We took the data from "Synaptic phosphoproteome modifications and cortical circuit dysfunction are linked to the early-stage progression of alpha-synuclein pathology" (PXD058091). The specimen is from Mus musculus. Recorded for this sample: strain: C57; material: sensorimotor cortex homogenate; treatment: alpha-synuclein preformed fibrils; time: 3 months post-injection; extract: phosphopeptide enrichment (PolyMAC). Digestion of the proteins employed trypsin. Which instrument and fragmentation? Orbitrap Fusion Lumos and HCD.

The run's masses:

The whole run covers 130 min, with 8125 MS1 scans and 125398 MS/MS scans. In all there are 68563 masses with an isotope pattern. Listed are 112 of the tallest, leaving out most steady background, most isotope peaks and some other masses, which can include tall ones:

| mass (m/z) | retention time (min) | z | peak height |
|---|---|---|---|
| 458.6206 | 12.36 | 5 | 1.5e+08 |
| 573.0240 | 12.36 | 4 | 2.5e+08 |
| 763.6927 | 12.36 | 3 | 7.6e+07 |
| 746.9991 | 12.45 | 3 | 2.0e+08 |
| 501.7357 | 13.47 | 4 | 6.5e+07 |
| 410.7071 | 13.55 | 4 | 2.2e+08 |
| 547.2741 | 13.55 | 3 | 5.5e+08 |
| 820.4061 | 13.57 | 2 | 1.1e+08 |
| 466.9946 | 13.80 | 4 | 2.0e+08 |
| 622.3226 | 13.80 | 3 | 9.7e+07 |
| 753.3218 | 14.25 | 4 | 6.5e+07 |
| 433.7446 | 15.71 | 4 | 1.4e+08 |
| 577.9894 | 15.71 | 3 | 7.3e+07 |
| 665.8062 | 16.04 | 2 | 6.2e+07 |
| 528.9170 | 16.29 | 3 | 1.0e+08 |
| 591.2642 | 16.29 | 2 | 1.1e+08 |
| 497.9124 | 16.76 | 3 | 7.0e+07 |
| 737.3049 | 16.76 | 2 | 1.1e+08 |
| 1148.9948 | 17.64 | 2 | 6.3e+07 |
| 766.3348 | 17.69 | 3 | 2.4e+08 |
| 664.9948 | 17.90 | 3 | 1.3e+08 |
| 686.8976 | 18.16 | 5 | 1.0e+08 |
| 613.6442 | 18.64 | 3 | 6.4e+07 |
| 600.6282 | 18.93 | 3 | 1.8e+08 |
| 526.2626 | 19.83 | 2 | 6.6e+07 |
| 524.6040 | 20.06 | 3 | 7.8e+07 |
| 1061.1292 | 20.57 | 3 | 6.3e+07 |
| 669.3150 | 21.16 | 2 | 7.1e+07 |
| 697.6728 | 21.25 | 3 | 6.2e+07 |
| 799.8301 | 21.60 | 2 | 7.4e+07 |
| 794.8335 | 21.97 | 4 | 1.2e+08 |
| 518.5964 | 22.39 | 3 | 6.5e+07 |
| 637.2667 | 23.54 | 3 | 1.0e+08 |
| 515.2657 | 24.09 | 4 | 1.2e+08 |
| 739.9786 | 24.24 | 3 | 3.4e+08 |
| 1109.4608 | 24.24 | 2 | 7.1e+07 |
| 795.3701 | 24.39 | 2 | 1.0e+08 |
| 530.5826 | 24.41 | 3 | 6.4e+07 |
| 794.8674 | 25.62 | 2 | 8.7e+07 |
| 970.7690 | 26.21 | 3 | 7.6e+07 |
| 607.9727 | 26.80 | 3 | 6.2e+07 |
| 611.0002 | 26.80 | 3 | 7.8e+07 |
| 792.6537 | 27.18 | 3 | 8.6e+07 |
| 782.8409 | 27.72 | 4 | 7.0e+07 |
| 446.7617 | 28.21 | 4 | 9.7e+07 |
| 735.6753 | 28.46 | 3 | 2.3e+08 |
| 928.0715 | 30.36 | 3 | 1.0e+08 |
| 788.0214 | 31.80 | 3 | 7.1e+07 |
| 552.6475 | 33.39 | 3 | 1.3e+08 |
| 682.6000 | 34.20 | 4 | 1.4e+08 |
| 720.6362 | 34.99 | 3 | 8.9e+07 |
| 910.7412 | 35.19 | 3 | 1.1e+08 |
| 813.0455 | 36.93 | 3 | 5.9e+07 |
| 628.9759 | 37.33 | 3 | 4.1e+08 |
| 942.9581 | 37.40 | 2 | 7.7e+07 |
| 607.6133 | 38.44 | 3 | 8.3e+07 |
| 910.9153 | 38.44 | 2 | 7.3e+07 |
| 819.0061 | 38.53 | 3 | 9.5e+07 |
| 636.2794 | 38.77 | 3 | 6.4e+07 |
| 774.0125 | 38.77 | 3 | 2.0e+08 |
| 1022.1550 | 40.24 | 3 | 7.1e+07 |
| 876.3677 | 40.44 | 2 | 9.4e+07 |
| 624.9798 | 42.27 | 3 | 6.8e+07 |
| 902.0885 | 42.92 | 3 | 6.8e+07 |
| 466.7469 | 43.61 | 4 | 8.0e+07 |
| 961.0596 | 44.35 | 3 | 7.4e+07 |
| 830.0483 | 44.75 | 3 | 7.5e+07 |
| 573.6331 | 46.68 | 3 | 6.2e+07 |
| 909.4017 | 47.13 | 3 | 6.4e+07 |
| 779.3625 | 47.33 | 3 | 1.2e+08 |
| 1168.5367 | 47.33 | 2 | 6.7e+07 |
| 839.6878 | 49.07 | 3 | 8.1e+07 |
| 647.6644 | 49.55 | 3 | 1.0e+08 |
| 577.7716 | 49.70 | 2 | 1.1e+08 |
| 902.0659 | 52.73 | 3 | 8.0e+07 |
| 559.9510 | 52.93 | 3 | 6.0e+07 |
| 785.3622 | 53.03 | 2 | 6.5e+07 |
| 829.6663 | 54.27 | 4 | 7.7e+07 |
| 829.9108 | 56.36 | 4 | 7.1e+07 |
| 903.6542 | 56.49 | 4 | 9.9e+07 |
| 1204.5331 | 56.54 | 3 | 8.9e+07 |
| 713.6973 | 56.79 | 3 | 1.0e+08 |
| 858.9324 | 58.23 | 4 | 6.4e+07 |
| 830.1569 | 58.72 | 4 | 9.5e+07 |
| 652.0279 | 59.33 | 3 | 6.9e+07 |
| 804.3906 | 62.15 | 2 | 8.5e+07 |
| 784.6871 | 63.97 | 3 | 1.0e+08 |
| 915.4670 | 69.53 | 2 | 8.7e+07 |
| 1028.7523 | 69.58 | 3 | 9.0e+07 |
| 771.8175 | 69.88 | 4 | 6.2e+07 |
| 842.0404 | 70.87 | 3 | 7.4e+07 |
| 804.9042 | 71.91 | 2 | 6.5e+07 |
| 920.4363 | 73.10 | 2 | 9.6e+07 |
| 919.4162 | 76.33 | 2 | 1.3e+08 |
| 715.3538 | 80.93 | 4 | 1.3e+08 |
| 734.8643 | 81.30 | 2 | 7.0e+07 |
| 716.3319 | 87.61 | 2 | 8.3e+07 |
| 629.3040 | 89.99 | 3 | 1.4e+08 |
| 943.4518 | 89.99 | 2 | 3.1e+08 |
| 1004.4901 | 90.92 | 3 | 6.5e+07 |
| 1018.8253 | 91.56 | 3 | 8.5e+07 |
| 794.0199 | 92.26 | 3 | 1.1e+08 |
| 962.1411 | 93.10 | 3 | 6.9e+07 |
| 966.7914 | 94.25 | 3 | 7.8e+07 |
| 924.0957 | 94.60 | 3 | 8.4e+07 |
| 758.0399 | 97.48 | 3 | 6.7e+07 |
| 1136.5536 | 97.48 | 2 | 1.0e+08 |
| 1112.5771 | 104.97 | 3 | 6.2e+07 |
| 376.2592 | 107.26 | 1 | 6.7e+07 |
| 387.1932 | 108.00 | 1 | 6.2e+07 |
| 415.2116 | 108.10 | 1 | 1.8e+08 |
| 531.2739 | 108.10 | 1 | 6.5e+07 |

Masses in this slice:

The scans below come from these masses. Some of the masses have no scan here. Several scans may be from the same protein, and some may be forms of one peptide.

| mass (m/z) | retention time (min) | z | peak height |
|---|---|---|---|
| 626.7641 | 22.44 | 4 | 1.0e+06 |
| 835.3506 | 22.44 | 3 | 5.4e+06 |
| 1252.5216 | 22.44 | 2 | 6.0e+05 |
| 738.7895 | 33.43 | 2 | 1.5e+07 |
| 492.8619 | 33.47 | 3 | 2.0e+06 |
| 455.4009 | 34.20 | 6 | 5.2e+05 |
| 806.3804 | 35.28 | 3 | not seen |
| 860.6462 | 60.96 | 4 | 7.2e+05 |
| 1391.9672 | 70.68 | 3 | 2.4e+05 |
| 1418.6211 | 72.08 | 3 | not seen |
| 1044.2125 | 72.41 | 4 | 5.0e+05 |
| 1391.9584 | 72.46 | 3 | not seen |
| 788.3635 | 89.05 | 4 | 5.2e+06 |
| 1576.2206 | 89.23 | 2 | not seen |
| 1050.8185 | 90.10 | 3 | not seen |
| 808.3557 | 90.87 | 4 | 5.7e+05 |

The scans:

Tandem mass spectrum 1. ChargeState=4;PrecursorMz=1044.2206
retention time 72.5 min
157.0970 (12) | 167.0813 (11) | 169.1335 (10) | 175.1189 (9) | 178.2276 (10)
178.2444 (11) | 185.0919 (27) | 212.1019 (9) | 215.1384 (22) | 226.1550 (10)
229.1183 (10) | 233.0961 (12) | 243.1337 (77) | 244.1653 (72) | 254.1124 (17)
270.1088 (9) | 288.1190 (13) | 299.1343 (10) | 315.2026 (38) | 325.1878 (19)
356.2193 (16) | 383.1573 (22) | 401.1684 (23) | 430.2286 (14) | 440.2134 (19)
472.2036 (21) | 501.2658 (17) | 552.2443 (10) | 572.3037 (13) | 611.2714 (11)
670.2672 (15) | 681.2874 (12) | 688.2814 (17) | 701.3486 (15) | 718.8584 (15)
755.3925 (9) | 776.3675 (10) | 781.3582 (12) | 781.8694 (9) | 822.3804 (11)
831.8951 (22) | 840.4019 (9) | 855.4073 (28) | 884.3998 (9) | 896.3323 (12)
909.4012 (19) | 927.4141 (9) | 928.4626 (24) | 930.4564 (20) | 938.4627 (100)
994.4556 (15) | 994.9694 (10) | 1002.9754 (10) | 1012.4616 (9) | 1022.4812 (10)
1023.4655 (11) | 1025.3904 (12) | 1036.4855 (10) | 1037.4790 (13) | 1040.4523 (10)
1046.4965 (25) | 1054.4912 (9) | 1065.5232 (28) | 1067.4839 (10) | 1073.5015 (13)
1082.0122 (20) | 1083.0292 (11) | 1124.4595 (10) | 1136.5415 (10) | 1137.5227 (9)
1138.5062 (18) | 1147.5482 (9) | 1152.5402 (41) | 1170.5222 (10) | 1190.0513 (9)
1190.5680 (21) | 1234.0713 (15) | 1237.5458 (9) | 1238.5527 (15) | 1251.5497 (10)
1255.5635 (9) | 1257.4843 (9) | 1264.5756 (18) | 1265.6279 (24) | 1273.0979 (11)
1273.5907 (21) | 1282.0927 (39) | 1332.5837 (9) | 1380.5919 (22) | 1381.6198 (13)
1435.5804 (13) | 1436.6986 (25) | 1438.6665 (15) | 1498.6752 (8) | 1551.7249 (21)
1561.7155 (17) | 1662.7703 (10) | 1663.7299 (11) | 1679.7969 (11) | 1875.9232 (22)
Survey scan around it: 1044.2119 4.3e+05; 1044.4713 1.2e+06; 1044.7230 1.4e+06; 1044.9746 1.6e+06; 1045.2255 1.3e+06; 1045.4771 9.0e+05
Candidate peptides:
1. IELPNSTS[Phospho]TEVEMTPSSEASEPVQNGNLSHNIEAADAPK [40%]
2. IELPNSTST[Phospho]EVEMTPSSEASEPVQNGNLSHNIEAADAPK [20%]
3. IELPNSTSTEVEMT[Phospho]PSSEASEPVQNGNLSHNIEAADAPK [10%]
4. IELPNS[Phospho]TSTEVEMTPSSEASEPVQNGNLSHNIEAADAPK [5%]
5. anything else [25%]
Same sequence; the site is what is uncertain.
From: Sodium/potassium/calcium exchanger 2 (Slc24a2, Q8BUN9), if the peptide is right
Labelled peaks (top candidate): {"215.14": "a2", "226.16": "y2-H2O", "243.13": "b2", "244.17": "y2", "270.11": "SEA-H2O internal", "288.12": "SEA internal", "299.13": "PNS internal", "315.20": "y3", "325.19": "LPN internal", "356.22": "b3", "401.17": "PSSE internal", "430.23": "y4", "472.20": "PSSEA internal", "501.27": "y5", "572.30": "y6", "701.35": "y7", "718.86": "y14++", "755.39": "b7", "1065.52": "y10", "1251.55": "b11", "1273.10": "y25-NH3++", "1273.59": "y25-NH3++ M+1", "1380.59": "b12", "1436.70": "y14"}

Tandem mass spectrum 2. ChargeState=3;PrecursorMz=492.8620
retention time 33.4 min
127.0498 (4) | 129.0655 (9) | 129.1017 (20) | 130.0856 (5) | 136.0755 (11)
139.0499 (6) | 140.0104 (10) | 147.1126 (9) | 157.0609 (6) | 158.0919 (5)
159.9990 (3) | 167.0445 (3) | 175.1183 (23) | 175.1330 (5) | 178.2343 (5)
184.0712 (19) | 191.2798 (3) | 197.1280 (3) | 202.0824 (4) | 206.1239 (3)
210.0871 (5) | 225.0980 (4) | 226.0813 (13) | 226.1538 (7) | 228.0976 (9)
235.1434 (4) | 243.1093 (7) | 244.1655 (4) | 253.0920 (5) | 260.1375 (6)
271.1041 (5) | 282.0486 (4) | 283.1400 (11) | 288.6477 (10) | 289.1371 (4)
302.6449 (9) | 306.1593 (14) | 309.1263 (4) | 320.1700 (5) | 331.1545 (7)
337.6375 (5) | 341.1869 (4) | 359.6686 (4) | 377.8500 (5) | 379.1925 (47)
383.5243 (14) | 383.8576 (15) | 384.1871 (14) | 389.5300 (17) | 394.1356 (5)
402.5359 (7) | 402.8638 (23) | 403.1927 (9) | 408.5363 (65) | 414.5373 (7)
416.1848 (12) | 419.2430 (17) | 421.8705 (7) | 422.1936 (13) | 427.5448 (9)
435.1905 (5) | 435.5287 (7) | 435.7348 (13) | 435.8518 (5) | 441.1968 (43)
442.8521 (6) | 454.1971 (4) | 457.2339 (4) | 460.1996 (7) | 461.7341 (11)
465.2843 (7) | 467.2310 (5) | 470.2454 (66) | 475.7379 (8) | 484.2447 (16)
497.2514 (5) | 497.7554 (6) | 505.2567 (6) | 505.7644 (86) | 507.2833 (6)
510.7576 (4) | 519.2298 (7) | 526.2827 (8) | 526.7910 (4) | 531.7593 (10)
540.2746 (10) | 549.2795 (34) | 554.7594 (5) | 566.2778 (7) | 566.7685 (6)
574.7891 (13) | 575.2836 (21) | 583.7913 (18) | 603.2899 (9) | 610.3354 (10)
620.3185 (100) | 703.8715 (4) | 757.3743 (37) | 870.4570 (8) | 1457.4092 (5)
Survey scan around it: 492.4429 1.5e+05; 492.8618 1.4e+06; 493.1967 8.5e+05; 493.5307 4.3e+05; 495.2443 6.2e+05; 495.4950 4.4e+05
Candidate peptides:
1. GGS[Phospho]SAS[Phospho]LHNSLMR [98%]
From: Sodium/potassium/calcium exchanger 2 (Slc24a2, Q8BUN9)
Labelled peaks: {"158.09": "y1-NH3", "175.12": "y1", "184.07": "b3-H3PO4", "202.08": "NS internal", "271.10": "b4-H3PO4", "282.05": "b3", "306.16": "y2", "379.19": "y6++", "419.24": "y3", "435.73": "y7++", "460.20": "precursor-H3PO4+++", "470.25": "y8-H3PO4++", "505.76": "y9-H3PO4++", "519.23": "y8++", "549.28": "y10-H3PO4++", "603.29": "y5-NH3", "620.32": "y5", "757.37": "y6", "870.46": "y7"}

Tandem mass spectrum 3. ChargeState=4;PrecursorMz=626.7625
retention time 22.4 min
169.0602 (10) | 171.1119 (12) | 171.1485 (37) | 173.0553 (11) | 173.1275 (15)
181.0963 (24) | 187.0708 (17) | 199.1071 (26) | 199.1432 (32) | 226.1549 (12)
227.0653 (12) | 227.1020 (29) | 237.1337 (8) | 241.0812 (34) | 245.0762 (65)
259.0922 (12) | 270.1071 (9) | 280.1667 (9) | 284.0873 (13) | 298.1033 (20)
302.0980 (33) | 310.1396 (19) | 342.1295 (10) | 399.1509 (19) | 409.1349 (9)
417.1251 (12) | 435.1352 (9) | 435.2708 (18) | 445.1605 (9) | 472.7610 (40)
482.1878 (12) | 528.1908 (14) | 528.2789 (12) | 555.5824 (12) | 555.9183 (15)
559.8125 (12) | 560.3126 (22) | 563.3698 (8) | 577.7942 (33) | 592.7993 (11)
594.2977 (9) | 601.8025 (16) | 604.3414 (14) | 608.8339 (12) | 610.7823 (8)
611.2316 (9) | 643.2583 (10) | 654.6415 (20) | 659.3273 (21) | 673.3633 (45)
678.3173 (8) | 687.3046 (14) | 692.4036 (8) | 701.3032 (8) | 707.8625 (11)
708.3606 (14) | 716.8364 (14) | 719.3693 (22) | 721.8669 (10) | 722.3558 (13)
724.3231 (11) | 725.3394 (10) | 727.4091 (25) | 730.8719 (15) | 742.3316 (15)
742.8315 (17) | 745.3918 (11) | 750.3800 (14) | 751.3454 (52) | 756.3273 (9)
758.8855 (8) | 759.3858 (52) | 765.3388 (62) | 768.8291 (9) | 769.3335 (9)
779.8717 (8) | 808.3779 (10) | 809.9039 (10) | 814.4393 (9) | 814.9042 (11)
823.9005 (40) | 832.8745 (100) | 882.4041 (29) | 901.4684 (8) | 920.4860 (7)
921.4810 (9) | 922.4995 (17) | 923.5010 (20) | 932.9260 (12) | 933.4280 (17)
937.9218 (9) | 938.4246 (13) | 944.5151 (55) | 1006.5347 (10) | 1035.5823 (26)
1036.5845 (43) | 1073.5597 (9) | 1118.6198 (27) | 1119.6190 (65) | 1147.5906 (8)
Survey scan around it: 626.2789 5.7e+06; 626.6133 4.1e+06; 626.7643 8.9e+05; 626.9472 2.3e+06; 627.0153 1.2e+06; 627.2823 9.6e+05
Candidate peptides:
1. EGEEPTVYS[Phospho]DDEEPKDETARK [99%]
From: Membrane-associated progesterone receptor component 1 (Pgrmc1, O55022)
Labelled peaks: {"169.06": "b2-H2O", "187.07": "b2", "298.10": "b3-H2O", "445.16": "b4", "472.76": "y8++", "528.28": "y9-H2O++", "592.80": "y10-H2O++", "601.80": "y10++", "604.34": "y5", "643.26": "b6", "659.33": "y11++", "687.30": "y17+++", "716.84": "y12++", "719.37": "y6", "724.32": "b7-H2O", "742.33": "b7", "751.35": "y13-H3PO4++", "832.87": "y14-H3PO4++", "882.40": "y15-H3PO4++", "932.93": "y16-H3PO4++", "933.43": "y16-H3PO4++ M+1", "944.52": "y8", "1073.56": "y9"}

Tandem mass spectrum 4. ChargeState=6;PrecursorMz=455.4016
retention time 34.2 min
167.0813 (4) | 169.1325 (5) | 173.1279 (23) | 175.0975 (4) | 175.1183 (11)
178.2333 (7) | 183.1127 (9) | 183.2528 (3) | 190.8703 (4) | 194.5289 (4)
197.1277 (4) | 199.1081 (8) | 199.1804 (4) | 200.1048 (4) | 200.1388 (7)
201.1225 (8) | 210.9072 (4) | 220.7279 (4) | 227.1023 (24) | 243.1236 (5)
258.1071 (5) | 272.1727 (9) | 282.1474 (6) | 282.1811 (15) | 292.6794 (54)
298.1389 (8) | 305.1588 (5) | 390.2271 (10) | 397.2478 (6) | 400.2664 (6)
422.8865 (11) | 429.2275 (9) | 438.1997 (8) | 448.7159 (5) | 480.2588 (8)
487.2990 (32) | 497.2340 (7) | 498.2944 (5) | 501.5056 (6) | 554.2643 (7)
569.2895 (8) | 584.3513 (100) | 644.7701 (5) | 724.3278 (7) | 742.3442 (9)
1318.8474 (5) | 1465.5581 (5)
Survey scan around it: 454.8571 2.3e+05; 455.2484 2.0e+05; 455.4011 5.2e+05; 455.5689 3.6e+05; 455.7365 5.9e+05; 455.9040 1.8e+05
Candidate peptides:
1. VTVPEAQAKS[Phospho]PTAGDKDGPTLPSKPR [65%]
2. VTVPEAQAKSPTAGDKDGPT[Phospho]LPSKPR [15%]
3. VTVPEAQAKSPT[Phospho]AGDKDGPTLPSKPR [10%]
Same sequence; the site is what is uncertain.
From: Sodium/potassium/calcium exchanger 2 (Slc24a2, Q8BUN9)
Labelled peaks (top candidate): {"169.13": "VP-CO internal", "173.13": "a2", "175.12": "y1", "183.11": "b2-H2O", "197.13": "VP internal", "199.11": "PT internal", "200.10": "AQ internal", "200.14": "AK internal", "201.12": "b2", "227.10": "PE internal", "272.17": "y2", "282.18": "b3-H2O", "292.68": "y5++", "298.14": "PEA internal", "397.25": "b4", "400.27": "y3", "480.26": "y14+++", "487.30": "y4", "497.23": "PEAQA internal", "554.26": "b16+++", "584.35": "y5"}

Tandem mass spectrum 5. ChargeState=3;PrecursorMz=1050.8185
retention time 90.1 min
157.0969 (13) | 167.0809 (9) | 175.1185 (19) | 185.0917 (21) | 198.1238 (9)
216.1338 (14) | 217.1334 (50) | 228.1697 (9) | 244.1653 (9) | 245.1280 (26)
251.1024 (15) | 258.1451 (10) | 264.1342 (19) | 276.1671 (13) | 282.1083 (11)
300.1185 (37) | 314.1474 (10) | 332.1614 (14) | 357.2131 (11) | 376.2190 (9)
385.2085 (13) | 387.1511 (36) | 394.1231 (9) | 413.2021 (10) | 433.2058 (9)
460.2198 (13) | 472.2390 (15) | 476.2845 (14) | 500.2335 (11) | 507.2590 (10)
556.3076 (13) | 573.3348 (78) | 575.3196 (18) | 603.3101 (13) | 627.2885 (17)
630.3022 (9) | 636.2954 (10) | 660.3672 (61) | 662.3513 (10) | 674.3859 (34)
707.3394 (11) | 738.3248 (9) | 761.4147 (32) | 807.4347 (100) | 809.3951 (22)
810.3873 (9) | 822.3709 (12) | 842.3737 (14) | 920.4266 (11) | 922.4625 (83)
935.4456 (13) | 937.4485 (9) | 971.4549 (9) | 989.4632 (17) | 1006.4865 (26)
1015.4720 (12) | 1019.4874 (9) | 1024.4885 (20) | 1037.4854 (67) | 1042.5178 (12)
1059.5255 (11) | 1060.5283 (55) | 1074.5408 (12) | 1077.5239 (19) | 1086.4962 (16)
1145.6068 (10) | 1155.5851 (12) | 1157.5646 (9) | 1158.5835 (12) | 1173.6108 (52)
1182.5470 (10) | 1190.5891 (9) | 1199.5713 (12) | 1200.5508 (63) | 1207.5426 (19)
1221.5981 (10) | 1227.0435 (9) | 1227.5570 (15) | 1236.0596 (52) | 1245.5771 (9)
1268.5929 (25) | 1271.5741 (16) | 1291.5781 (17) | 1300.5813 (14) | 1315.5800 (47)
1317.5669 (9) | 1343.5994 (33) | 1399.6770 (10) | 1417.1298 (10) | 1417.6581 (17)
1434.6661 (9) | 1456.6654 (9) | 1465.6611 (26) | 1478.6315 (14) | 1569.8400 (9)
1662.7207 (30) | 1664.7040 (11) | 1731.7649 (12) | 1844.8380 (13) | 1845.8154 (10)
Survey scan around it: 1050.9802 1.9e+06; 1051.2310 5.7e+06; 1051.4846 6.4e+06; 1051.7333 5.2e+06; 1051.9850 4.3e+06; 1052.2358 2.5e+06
Candidate peptides:
1. KKS[Phospho]EPSSPDHGSSAIEQDLAALDAEMTQK [40%]
2. KKSEPS[Phospho]SPDHGSSAIEQDLAALDAEMTQK [25%]
3. KKSEPSS[Phospho]PDHGSSAIEQDLAALDAEMTQK [20%]
4. anything else [15%]
Same sequence; the site is what is uncertain.
From: 1-phosphatidylinositol 4,5-bisphosphate phosphodiesterase beta-1 (Plcb1, Q9Z1B3)
Labelled peaks (top candidate): {"245.13": "y4-H2O++", "258.15": "y2-NH3", "376.22": "y3", "507.26": "y4", "636.30": "y5", "707.34": "y6", "738.32": "b14++", "810.39": "b16-H3PO4++", "822.37": "y7", "935.45": "y8", "989.46": "y19++", "1006.49": "y9", "1059.53": "y10-H2O", "1077.52": "y10", "1190.59": "y11", "1207.54": "y23++", "1317.57": "b12", "1845.82": "b17"}

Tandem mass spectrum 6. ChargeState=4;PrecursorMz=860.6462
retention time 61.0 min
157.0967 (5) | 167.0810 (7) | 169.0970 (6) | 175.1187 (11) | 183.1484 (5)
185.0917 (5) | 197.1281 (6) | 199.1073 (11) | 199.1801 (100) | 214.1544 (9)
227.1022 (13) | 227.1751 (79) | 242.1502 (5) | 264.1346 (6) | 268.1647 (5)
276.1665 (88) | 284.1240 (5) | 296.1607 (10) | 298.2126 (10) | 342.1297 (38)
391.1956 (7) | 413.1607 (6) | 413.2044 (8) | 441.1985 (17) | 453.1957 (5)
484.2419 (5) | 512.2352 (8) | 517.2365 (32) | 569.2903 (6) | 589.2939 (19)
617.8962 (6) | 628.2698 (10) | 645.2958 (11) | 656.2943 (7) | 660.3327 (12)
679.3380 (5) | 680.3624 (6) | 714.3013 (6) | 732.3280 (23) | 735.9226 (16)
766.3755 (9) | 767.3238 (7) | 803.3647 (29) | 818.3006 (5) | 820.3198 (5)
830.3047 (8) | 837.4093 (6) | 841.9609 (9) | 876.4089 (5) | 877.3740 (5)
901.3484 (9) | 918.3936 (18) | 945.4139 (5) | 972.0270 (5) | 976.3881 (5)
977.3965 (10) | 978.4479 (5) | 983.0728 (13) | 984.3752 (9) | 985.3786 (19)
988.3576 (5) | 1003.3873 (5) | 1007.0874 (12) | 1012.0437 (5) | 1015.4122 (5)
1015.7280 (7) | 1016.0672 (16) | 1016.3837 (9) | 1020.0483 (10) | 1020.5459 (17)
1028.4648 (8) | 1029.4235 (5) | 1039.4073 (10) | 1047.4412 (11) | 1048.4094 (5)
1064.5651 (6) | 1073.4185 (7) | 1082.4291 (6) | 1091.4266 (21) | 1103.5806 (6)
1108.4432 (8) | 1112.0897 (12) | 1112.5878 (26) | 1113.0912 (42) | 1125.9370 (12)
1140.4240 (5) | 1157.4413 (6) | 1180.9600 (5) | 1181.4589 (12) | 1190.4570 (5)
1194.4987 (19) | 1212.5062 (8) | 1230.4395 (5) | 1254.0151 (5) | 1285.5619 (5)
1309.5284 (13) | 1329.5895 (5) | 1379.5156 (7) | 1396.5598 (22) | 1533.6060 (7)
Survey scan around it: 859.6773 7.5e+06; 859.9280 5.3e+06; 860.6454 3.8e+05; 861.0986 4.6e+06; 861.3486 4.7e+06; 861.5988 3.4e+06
Candidate peptides:
1. QLAALTLEDEEEVKKEADPGETS[Phospho]SEAPSETR [45%]
2. QLAALT[Phospho]LEDEEEVKKEADPGETSSEAPSETR [25%]
3. QLAALTLEDEEEVKKEADPGET[Phospho]SSEAPSETR [10%]
4. anything else [20%]
Same sequence; the site is what is uncertain.
From: 1-phosphatidylinositol 4,5-bisphosphate phosphodiesterase beta-1 (Plcb1, Q9Z1B3)
Labelled peaks (top candidate): {"175.12": "y1", "214.15": "a2", "242.15": "b2", "276.17": "y2", "296.16": "b3-NH3", "589.29": "y5", "660.33": "y6", "876.41": "y8", "1329.59": "y13-H3PO4"}

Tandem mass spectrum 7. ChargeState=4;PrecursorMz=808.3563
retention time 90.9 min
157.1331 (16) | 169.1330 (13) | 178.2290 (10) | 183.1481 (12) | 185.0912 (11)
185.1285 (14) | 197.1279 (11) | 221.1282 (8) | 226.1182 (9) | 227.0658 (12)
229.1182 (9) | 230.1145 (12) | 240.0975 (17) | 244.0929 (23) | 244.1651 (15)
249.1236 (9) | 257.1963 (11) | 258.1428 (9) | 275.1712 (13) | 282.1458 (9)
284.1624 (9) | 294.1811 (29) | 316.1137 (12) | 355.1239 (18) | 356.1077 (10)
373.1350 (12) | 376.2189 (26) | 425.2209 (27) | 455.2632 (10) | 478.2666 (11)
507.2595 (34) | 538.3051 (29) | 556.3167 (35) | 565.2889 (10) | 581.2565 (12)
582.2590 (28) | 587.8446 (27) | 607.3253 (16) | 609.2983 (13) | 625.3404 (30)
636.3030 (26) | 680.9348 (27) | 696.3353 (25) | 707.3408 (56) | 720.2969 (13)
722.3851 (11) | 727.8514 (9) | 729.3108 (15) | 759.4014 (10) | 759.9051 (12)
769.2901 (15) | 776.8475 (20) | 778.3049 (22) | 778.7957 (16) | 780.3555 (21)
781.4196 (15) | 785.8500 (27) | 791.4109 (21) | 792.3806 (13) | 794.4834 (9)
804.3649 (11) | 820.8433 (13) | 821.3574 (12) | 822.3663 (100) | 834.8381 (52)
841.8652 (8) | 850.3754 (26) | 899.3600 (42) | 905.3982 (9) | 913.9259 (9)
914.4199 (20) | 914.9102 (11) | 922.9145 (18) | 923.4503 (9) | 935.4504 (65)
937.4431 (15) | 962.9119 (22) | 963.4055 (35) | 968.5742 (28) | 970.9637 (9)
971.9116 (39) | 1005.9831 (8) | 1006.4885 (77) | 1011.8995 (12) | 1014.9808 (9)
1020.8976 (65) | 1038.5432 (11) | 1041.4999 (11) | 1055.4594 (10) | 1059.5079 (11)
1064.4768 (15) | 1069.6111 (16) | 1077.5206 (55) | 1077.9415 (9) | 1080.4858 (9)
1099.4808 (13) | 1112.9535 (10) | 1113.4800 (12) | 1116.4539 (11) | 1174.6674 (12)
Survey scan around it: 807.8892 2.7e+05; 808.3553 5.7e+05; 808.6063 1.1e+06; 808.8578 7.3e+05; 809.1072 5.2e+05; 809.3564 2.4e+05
Candidate peptides:
1. KKS[Phospho]EPSS[Phospho]PDHGSSAIEQDLAALDAEMTQK [35%]
2. KKSEPS[Phospho]S[Phospho]PDHGSSAIEQDLAALDAEMTQK [25%]
3. KKSEPSS[Phospho]PDHGS[Phospho]SAIEQDLAALDAEMTQK [10%]
4. KKS[Phospho]EPS[Phospho]SPDHGSSAIEQDLAALDAEMTQK [10%]
5. anything else [20%]
Same sequence; the site is what is uncertain.
From: 1-phosphatidylinositol 4,5-bisphosphate phosphodiesterase beta-1 (Plcb1, Q9Z1B3), if the peptide is right
Labelled peaks (top candidate): {"157.13": "AI-CO internal", "185.09": "PS internal", "185.13": "AI internal", "229.12": "DL internal", "230.11": "TQ internal", "244.09": "QD internal", "257.20": "b2", "258.14": "y2-NH3", "275.17": "y2", "316.11": "DAE internal", "355.12": "EQD-H2O internal", "373.14": "EQD internal", "376.22": "y3", "455.26": "b4-H3PO4", "507.26": "y4", "636.30": "y5", "680.93": "b18+++", "707.34": "y6", "720.30": "b6-NH3", "729.31": "b14-H3PO4++", "769.29": "b14-H2O++", "778.30": "b14++", "785.85": "b15-H3PO4++", "804.36": "y7-H2O", "822.37": "y7", "834.84": "b15++", "850.38": "b16-H3PO4++", "899.36": "b16++", "935.45": "y8", "971.91": "b18-H3PO4++", "1006.49": "y9", "1011.90": "b18-H2O++", "1020.90": "b18++", "1059.51": "y10-H2O", "1077.52": "y10", "1099.48": "b21-H3PO4++", "1112.95": "b20++"}

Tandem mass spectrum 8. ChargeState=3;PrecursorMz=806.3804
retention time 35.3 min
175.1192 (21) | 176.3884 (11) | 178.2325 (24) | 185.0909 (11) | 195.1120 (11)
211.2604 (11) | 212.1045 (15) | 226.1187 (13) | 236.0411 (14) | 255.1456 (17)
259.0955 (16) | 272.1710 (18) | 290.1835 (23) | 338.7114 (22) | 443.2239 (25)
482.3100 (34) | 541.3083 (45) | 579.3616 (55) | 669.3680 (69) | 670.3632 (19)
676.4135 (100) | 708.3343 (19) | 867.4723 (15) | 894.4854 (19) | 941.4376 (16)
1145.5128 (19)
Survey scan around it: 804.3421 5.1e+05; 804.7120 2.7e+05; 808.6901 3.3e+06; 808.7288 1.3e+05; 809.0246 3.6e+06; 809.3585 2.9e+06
Candidate peptides:
1. IVRGDQPGASGDNDDDEPPPLPR [90%]
From: Membrane-associated progesterone receptor component 1 (Pgrmc1, O55022)
Labelled peaks: {"175.12": "y1", "195.11": "PP internal", "226.12": "QP internal", "255.15": "y2-NH3", "272.17": "y2", "290.18": "y5++", "338.71": "y6++", "482.31": "y4", "541.31": "b5", "579.36": "y5", "669.37": "b6", "676.41": "y6", "894.49": "b9"}

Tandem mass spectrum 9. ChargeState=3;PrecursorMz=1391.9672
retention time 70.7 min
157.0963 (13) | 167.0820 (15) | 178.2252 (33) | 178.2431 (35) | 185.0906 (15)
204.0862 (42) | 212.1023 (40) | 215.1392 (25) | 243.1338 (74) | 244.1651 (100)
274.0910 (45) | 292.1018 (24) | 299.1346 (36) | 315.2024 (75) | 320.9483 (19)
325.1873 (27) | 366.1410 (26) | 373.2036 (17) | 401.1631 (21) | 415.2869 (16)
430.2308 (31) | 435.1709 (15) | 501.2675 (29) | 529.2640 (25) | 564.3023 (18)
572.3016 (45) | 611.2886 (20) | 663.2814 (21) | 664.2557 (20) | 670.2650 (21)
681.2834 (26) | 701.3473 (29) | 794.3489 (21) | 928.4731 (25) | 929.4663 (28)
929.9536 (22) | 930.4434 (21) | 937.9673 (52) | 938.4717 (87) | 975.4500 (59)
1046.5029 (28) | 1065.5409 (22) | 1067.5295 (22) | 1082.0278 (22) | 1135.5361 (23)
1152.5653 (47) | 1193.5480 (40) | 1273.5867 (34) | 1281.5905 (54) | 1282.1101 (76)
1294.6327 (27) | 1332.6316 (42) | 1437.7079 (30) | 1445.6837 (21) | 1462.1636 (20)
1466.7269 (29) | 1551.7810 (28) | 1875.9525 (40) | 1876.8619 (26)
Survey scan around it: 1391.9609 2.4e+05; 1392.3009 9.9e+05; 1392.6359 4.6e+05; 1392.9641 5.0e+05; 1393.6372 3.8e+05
Candidate peptides:
1. IELPNS[Phospho]TSTEVEMTPSSEASEPVQNGNLSHNIEAADAPK [25%]
2. IELPNSTS[Phospho]TEVEMTPSSEASEPVQNGNLSHNIEAADAPK [25%]
3. IELPNST[Phospho]STEVEMTPSSEASEPVQNGNLSHNIEAADAPK [15%]
4. IELPNSTST[Phospho]EVEMTPSSEASEPVQNGNLSHNIEAADAPK [15%]
5. anything else [20%]
Same sequence; the site is what is uncertain.
From: Sodium/potassium/calcium exchanger 2 (Slc24a2, Q8BUN9), if the peptide is right
Labelled peaks (top candidate): {"215.14": "a2", "243.13": "b2", "244.17": "y2", "315.20": "y3", "325.19": "LPN internal", "401.16": "PSSE internal", "430.23": "y4", "501.27": "y5", "572.30": "y6", "701.35": "y7", "928.47": "y9", "929.47": "y18-NH3++", "937.97": "y18++", "938.47": "y18++ M+1", "1065.54": "y10", "1135.54": "y11-NH3", "1152.57": "y11", "1281.59": "y25++", "1462.16": "y28++"}

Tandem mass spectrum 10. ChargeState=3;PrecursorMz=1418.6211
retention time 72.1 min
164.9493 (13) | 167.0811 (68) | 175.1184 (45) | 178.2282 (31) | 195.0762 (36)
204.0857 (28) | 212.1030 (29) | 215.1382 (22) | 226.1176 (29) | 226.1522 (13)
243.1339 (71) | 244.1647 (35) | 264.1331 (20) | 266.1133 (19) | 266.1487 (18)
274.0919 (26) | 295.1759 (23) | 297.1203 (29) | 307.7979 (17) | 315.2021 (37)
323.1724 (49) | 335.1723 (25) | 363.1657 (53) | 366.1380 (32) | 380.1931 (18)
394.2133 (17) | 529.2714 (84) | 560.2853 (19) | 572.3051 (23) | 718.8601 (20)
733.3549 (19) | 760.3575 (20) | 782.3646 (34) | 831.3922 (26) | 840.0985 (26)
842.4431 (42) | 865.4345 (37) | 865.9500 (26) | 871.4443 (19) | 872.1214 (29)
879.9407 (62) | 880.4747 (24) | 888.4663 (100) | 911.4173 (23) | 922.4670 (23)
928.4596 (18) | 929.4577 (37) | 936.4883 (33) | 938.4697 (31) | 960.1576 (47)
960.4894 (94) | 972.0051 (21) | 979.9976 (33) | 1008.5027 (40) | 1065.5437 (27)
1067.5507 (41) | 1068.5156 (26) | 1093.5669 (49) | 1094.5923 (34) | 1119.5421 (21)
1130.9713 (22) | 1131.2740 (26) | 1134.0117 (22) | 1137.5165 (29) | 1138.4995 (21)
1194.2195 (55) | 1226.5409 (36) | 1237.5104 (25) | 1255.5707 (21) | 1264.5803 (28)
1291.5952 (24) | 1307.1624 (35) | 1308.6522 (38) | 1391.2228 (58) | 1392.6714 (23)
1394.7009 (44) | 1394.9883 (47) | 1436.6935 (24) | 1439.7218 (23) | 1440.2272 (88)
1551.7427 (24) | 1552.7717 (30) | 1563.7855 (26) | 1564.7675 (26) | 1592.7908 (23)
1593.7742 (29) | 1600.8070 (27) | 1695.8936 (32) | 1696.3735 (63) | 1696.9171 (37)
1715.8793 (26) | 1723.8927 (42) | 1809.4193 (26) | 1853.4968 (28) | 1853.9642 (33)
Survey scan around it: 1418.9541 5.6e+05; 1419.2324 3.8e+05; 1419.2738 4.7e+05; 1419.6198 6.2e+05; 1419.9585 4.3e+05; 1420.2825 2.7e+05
Candidate peptides: unknown

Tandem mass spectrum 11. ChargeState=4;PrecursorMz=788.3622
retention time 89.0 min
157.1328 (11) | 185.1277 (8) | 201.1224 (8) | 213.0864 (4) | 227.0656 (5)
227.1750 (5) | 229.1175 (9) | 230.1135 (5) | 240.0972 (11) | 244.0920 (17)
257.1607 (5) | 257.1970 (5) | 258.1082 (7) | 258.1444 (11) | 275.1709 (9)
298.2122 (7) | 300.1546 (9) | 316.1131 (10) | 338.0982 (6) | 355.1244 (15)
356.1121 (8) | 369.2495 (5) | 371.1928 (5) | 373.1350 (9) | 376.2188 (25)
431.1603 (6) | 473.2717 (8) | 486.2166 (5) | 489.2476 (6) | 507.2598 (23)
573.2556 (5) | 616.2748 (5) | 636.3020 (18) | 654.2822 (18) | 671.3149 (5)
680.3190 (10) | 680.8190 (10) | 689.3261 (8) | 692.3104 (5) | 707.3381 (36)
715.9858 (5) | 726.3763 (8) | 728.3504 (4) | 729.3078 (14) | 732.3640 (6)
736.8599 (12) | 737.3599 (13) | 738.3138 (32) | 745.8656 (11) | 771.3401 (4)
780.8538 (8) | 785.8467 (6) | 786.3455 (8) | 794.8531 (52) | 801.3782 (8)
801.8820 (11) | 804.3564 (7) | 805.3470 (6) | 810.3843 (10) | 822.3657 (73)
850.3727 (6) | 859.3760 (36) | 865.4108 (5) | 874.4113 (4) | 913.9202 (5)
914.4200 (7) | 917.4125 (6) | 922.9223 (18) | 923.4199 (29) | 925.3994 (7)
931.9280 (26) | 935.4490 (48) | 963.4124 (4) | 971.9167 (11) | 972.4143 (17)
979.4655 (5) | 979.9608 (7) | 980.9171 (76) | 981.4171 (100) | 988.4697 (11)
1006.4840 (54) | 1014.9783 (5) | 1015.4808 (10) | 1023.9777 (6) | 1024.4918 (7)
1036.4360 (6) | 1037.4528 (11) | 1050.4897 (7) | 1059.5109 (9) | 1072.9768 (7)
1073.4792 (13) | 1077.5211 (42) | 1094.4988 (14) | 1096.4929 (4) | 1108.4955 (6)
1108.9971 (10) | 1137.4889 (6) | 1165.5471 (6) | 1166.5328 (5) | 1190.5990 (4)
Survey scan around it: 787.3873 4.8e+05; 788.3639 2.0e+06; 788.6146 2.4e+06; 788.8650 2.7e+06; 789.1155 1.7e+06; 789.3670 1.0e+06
Candidate peptides:
1. KKSEPSS[Phospho]PDHGSSAIEQDLAALDAEMTQK [60%]
2. KKSEPS[Phospho]SPDHGSSAIEQDLAALDAEMTQK [25%]
Same sequence; the site is what is uncertain.
From: 1-phosphatidylinositol 4,5-bisphosphate phosphodiesterase beta-1 (Plcb1, Q9Z1B3)
Labelled peaks (top candidate): {"157.13": "AI-CO internal", "185.13": "AI internal", "201.12": "DL-CO internal", "213.09": "PD internal", "229.12": "DL internal", "230.11": "TQ internal", "240.10": "EQ-H2O internal", "244.09": "QD internal", "257.16": "y2-H2O", "257.20": "b2", "258.11": "EQ internal", "258.14": "y2-NH3", "275.17": "y2", "300.15": "DLA internal", "316.11": "DAE internal", "355.12": "EQD-H2O internal", "369.25": "LAAL internal", "371.19": "IEQ internal", "373.14": "EQD internal", "376.22": "y3", "473.27": "b4", "486.22": "IEQD internal", "489.25": "y4-H2O", "507.26": "y4", "573.26": "b16+++", "636.30": "y5", "654.28": "b18+++", "689.33": "y6-H2O", "707.34": "y6", "726.38": "b7-H3PO4", "729.31": "b14-H2O++", "738.31": "b14++", "745.87": "b15-H3PO4++", "785.85": "b15-H2O++", "786.35": "b15-NH3++", "794.85": "b15++", "804.36": "y7-H2O", "810.38": "b16-H3PO4++", "822.37": "y7", "850.37": "b16-H2O++", "859.38": "b16++", "865.41": "y16-NH3++", "874.41": "b17-H3PO4++", "931.93": "b18-H3PO4++", "935.45": "y8", "971.92": "b18-H2O++", "972.41": "b18-H2O++ M+1", "980.92": "b18++", "981.42": "b18++ M+1", "988.47": "y9-H2O", "1006.48": "y9", "1036.44": "b9", "1037.45": "b19++", "1059.51": "y10-H2O", "1072.98": "b20++", "1073.48": "b20++ M+1", "1077.52": "y10", "1108.50": "b21++", "1109.00": "b21++ M+1", "1190.60": "y11"}

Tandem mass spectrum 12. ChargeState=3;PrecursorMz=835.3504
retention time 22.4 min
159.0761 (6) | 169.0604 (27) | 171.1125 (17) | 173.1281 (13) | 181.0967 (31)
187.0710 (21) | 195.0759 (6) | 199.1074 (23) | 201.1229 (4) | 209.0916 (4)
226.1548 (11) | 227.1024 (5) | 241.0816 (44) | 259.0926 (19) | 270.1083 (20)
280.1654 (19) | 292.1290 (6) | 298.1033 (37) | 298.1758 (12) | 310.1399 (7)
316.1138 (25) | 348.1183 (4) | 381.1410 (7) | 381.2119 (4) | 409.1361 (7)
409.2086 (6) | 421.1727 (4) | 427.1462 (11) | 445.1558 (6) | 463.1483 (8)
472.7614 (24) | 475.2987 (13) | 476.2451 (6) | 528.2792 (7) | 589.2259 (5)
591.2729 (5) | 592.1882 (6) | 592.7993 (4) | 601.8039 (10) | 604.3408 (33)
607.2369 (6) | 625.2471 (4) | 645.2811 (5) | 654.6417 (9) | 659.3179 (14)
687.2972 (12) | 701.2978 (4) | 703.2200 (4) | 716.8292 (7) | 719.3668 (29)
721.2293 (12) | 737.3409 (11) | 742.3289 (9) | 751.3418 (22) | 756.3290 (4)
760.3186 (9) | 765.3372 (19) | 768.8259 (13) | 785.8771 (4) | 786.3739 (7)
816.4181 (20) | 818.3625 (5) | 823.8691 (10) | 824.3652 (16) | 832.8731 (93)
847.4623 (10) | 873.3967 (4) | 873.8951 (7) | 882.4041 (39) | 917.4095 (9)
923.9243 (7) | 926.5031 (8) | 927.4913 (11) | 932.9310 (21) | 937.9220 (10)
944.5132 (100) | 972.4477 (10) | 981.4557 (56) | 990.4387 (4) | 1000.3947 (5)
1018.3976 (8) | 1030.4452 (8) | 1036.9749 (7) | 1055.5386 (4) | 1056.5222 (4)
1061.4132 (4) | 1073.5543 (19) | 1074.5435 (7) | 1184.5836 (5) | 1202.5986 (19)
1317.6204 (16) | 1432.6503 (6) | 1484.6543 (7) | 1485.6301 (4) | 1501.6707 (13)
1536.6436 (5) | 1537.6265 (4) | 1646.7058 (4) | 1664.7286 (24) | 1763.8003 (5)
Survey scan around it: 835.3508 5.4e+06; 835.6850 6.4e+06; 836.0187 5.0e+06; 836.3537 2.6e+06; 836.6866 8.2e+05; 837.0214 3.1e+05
The same neutral mass as scan 3, at another charge and at about the same time. Recurring here: that scan's y5, y6, y8, y8++, y9, y10++, y11++ and y12++.
Candidate peptides:
1. EGEEPTVYS[Phospho]DDEEPKDETARK [99%]
From: Membrane-associated progesterone receptor component 1 (Pgrmc1, O55022)
Labelled peaks: {"159.08": "a2", "169.06": "b2-H2O", "171.11": "PT-CO internal", "173.13": "TV-CO internal", "181.10": "PT-H2O internal", "187.07": "b2", "199.11": "PT internal", "201.12": "TV internal", "209.09": "EP-H2O internal", "226.15": "PK internal", "227.10": "EP internal", "241.08": "EE-H2O internal", "259.09": "EE internal", "280.17": "PTV-H2O internal", "298.10": "b3-H2O", "298.18": "PTV internal", "316.11": "b3", "427.15": "b4-H2O", "445.16": "b4", "472.76": "y8++", "475.30": "y4", "528.28": "y9-H2O++", "592.80": "y10-H2O++", "601.80": "y10++", "604.34": "y5", "625.25": "b6-H2O", "659.32": "y11++", "716.83": "y12++", "719.37": "y6", "742.33": "b7", "751.34": "y13-H3PO4++", "832.87": "y14-H3PO4++", "847.46": "y7", "882.40": "y15-H3PO4++", "926.50": "y8-H2O", "927.49": "y8-NH3", "932.93": "y16-H3PO4++", "944.51": "y8", "981.46": "y17-H3PO4++", "1030.45": "y17++", "1055.54": "y9-H2O", "1056.52": "y9-NH3", "1073.55": "y9", "1184.58": "y10-H2O", "1202.60": "y10", "1317.62": "y11", "1432.65": "y12", "1501.67": "y13-H3PO4", "1664.73": "y14-H3PO4", "1763.80": "y15-H3PO4"}

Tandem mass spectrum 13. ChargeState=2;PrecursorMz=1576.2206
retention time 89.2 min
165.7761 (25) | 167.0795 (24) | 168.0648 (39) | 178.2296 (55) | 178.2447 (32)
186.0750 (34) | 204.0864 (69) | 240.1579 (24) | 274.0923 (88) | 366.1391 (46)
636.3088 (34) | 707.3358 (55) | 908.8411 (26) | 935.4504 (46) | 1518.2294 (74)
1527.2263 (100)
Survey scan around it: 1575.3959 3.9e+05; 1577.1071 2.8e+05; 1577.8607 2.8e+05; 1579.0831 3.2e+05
Candidate peptides:
1. KKSEPSS[Phospho]PDHGSSAIEQDLAALDAEMTQK with an M+1 precursor [15%]
2. KKS[Phospho]EPSSPDHGSSAIEQDLAALDAEMTQK with an M+1 precursor [15%]
3. KKSEPSSPDHGSS[Phospho]AIEQDLAALDAEMTQK with an M+1 precursor [10%]
4. KKSEPSSPDHGS[Phospho]SAIEQDLAALDAEMTQK with an M+1 precursor [10%]
5. anything else [50%]
Same sequence; the site is what is uncertain.
From: 1-phosphatidylinositol 4,5-bisphosphate phosphodiesterase beta-1 (Plcb1, Q9Z1B3), if the peptide is right
Labelled peaks (top candidate): {"636.31": "y5", "707.34": "y6", "935.45": "y8"}

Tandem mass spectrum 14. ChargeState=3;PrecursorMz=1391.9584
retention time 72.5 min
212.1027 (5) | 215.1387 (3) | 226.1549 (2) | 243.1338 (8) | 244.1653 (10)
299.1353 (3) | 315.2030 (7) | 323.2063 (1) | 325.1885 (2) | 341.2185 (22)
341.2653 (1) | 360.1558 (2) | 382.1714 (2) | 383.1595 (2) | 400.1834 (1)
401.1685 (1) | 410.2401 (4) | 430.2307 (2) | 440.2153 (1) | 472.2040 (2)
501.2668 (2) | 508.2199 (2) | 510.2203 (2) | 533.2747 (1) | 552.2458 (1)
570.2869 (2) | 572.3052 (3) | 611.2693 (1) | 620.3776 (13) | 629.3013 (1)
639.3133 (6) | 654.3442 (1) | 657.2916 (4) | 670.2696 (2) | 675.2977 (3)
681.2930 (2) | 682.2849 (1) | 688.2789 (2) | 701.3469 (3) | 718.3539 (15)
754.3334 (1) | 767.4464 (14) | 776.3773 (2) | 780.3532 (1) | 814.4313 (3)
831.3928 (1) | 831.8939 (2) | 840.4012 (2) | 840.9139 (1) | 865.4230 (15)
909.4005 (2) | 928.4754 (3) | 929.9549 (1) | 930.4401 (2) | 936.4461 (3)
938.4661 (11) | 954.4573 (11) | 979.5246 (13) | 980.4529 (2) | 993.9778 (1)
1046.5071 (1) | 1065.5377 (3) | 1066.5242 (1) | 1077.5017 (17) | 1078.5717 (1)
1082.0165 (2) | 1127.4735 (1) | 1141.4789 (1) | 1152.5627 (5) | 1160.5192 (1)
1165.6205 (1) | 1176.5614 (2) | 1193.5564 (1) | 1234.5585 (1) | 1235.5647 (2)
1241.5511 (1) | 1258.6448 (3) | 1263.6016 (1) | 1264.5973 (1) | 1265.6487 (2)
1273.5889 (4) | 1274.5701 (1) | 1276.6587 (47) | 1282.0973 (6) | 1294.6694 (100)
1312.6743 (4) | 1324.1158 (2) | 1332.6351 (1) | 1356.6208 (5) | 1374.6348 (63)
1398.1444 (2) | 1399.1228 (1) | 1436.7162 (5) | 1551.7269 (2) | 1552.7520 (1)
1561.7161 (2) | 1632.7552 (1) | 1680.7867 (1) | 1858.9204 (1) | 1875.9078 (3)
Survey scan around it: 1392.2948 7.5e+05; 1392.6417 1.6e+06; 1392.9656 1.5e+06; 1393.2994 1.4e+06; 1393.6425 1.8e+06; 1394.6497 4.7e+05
Candidate peptides:
1. IELPNSTSTEVEMT[Phospho]PSSEASEPVQNGNLSHNIEAADAPK [30%]
2. IELPNSTSTEVEMTPSSEAS[Phospho]EPVQNGNLSHNIEAADAPK [20%]
3. IELPNSTSTEVEMTPS[Phospho]SEASEPVQNGNLSHNIEAADAPK [10%]
4. IELPNSTSTEVEMTPSS[Phospho]EASEPVQNGNLSHNIEAADAPK [10%]
5. anything else [30%]
Same sequence; the site is what is uncertain.
From: Sodium/potassium/calcium exchanger 2 (Slc24a2, Q8BUN9), if the peptide is right
Labelled peaks (top candidate): {"215.14": "a2", "226.15": "y2-H2O", "243.13": "b2", "244.17": "y2", "315.20": "y3", "430.23": "y4", "501.27": "y5", "533.27": "y10++", "572.31": "y6", "654.34": "b6", "701.35": "y7", "814.43": "y8", "831.39": "y16-NH3++", "831.89": "y16-NH3++ M+1", "928.48": "y9", "993.98": "y19-NH3++", "1065.54": "y10", "1152.56": "y11", "1265.65": "y12", "1436.72": "y14"}

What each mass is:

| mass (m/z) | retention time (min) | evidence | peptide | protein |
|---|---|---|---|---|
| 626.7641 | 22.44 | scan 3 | EGEEPTVYS[Phospho]DDEEPKDETARK | Pgrmc1 |
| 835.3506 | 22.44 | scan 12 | EGEEPTVYS[Phospho]DDEEPKDETARK | Pgrmc1 |
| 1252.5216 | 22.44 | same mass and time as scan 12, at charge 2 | EGEEPTVYS[Phospho]DDEEPKDETARK | Pgrmc1 |
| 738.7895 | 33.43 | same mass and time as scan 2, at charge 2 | GGS[Phospho]SAS[Phospho]LHNSLMR | Slc24a2 |
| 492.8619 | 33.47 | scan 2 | GGS[Phospho]SAS[Phospho]LHNSLMR | Slc24a2 |
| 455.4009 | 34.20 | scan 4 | VTVPEAQAKS[Phospho]PTAGDKDGPTLPSKPR (site uncertain) | Slc24a2 |
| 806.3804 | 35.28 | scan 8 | IVRGDQPGASGDNDDDEPPPLPR | Pgrmc1 |
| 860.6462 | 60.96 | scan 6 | QLAALTLEDEEEVKKEADPGETS[Phospho]SEAPSETR (site uncertain) | Plcb1 |
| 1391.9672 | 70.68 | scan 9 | IELPNS[Phospho]TSTEVEMTPSSEASEPVQNGNLSHNIEAADAPK (only a guess) | Slc24a2, if the peptide is right |
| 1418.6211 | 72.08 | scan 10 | unknown | - |
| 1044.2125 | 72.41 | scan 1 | IELPNSTS[Phospho]TEVEMTPSSEASEPVQNGNLSHNIEAADAPK (only a guess) | Slc24a2, if the peptide is right |
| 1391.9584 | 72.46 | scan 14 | IELPNSTSTEVEMT[Phospho]PSSEASEPVQNGNLSHNIEAADAPK (only a guess) | Slc24a2, if the peptide is right |
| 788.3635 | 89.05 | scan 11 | KKSEPSS[Phospho]PDHGSSAIEQDLAALDAEMTQK (site uncertain) | Plcb1 |
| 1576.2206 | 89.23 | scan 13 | KKSEPSS[Phospho]PDHGSSAIEQDLAALDAEMTQK with an M+1 precursor (only a guess) | Plcb1, if the peptide is right |
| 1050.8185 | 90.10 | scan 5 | KKS[Phospho]EPSSPDHGSSAIEQDLAALDAEMTQK (site uncertain) | Plcb1 |
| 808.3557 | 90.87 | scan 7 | KKS[Phospho]EPSS[Phospho]PDHGSSAIEQDLAALDAEMTQK (only a guess) | Plcb1, if the peptide is right |

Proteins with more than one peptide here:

- Scans 2 and 4: 2 peptides of Sodium/potassium/calcium exchanger 2 (Slc24a2, Q8BUN9). These scans cover residues 303-328 and 332-344 of its 666 residues. Scans 1, 9 and 14 may belong here too.
- Scans 3, 8 and 12: 2 peptides of Membrane-associated progesterone receptor component 1 (Pgrmc1, O55022). These scans cover residues 45-67 and 173-193 of its 195 residues.
- Scans 5, 6 and 11: 2 peptides of 1-phosphatidylinositol 4,5-bisphosphate phosphodiesterase beta-1 (Plcb1, Q9Z1B3). These scans cover residues 826-856 and 976-1004 of its 1216 residues. Scans 7 and 13 may belong here too.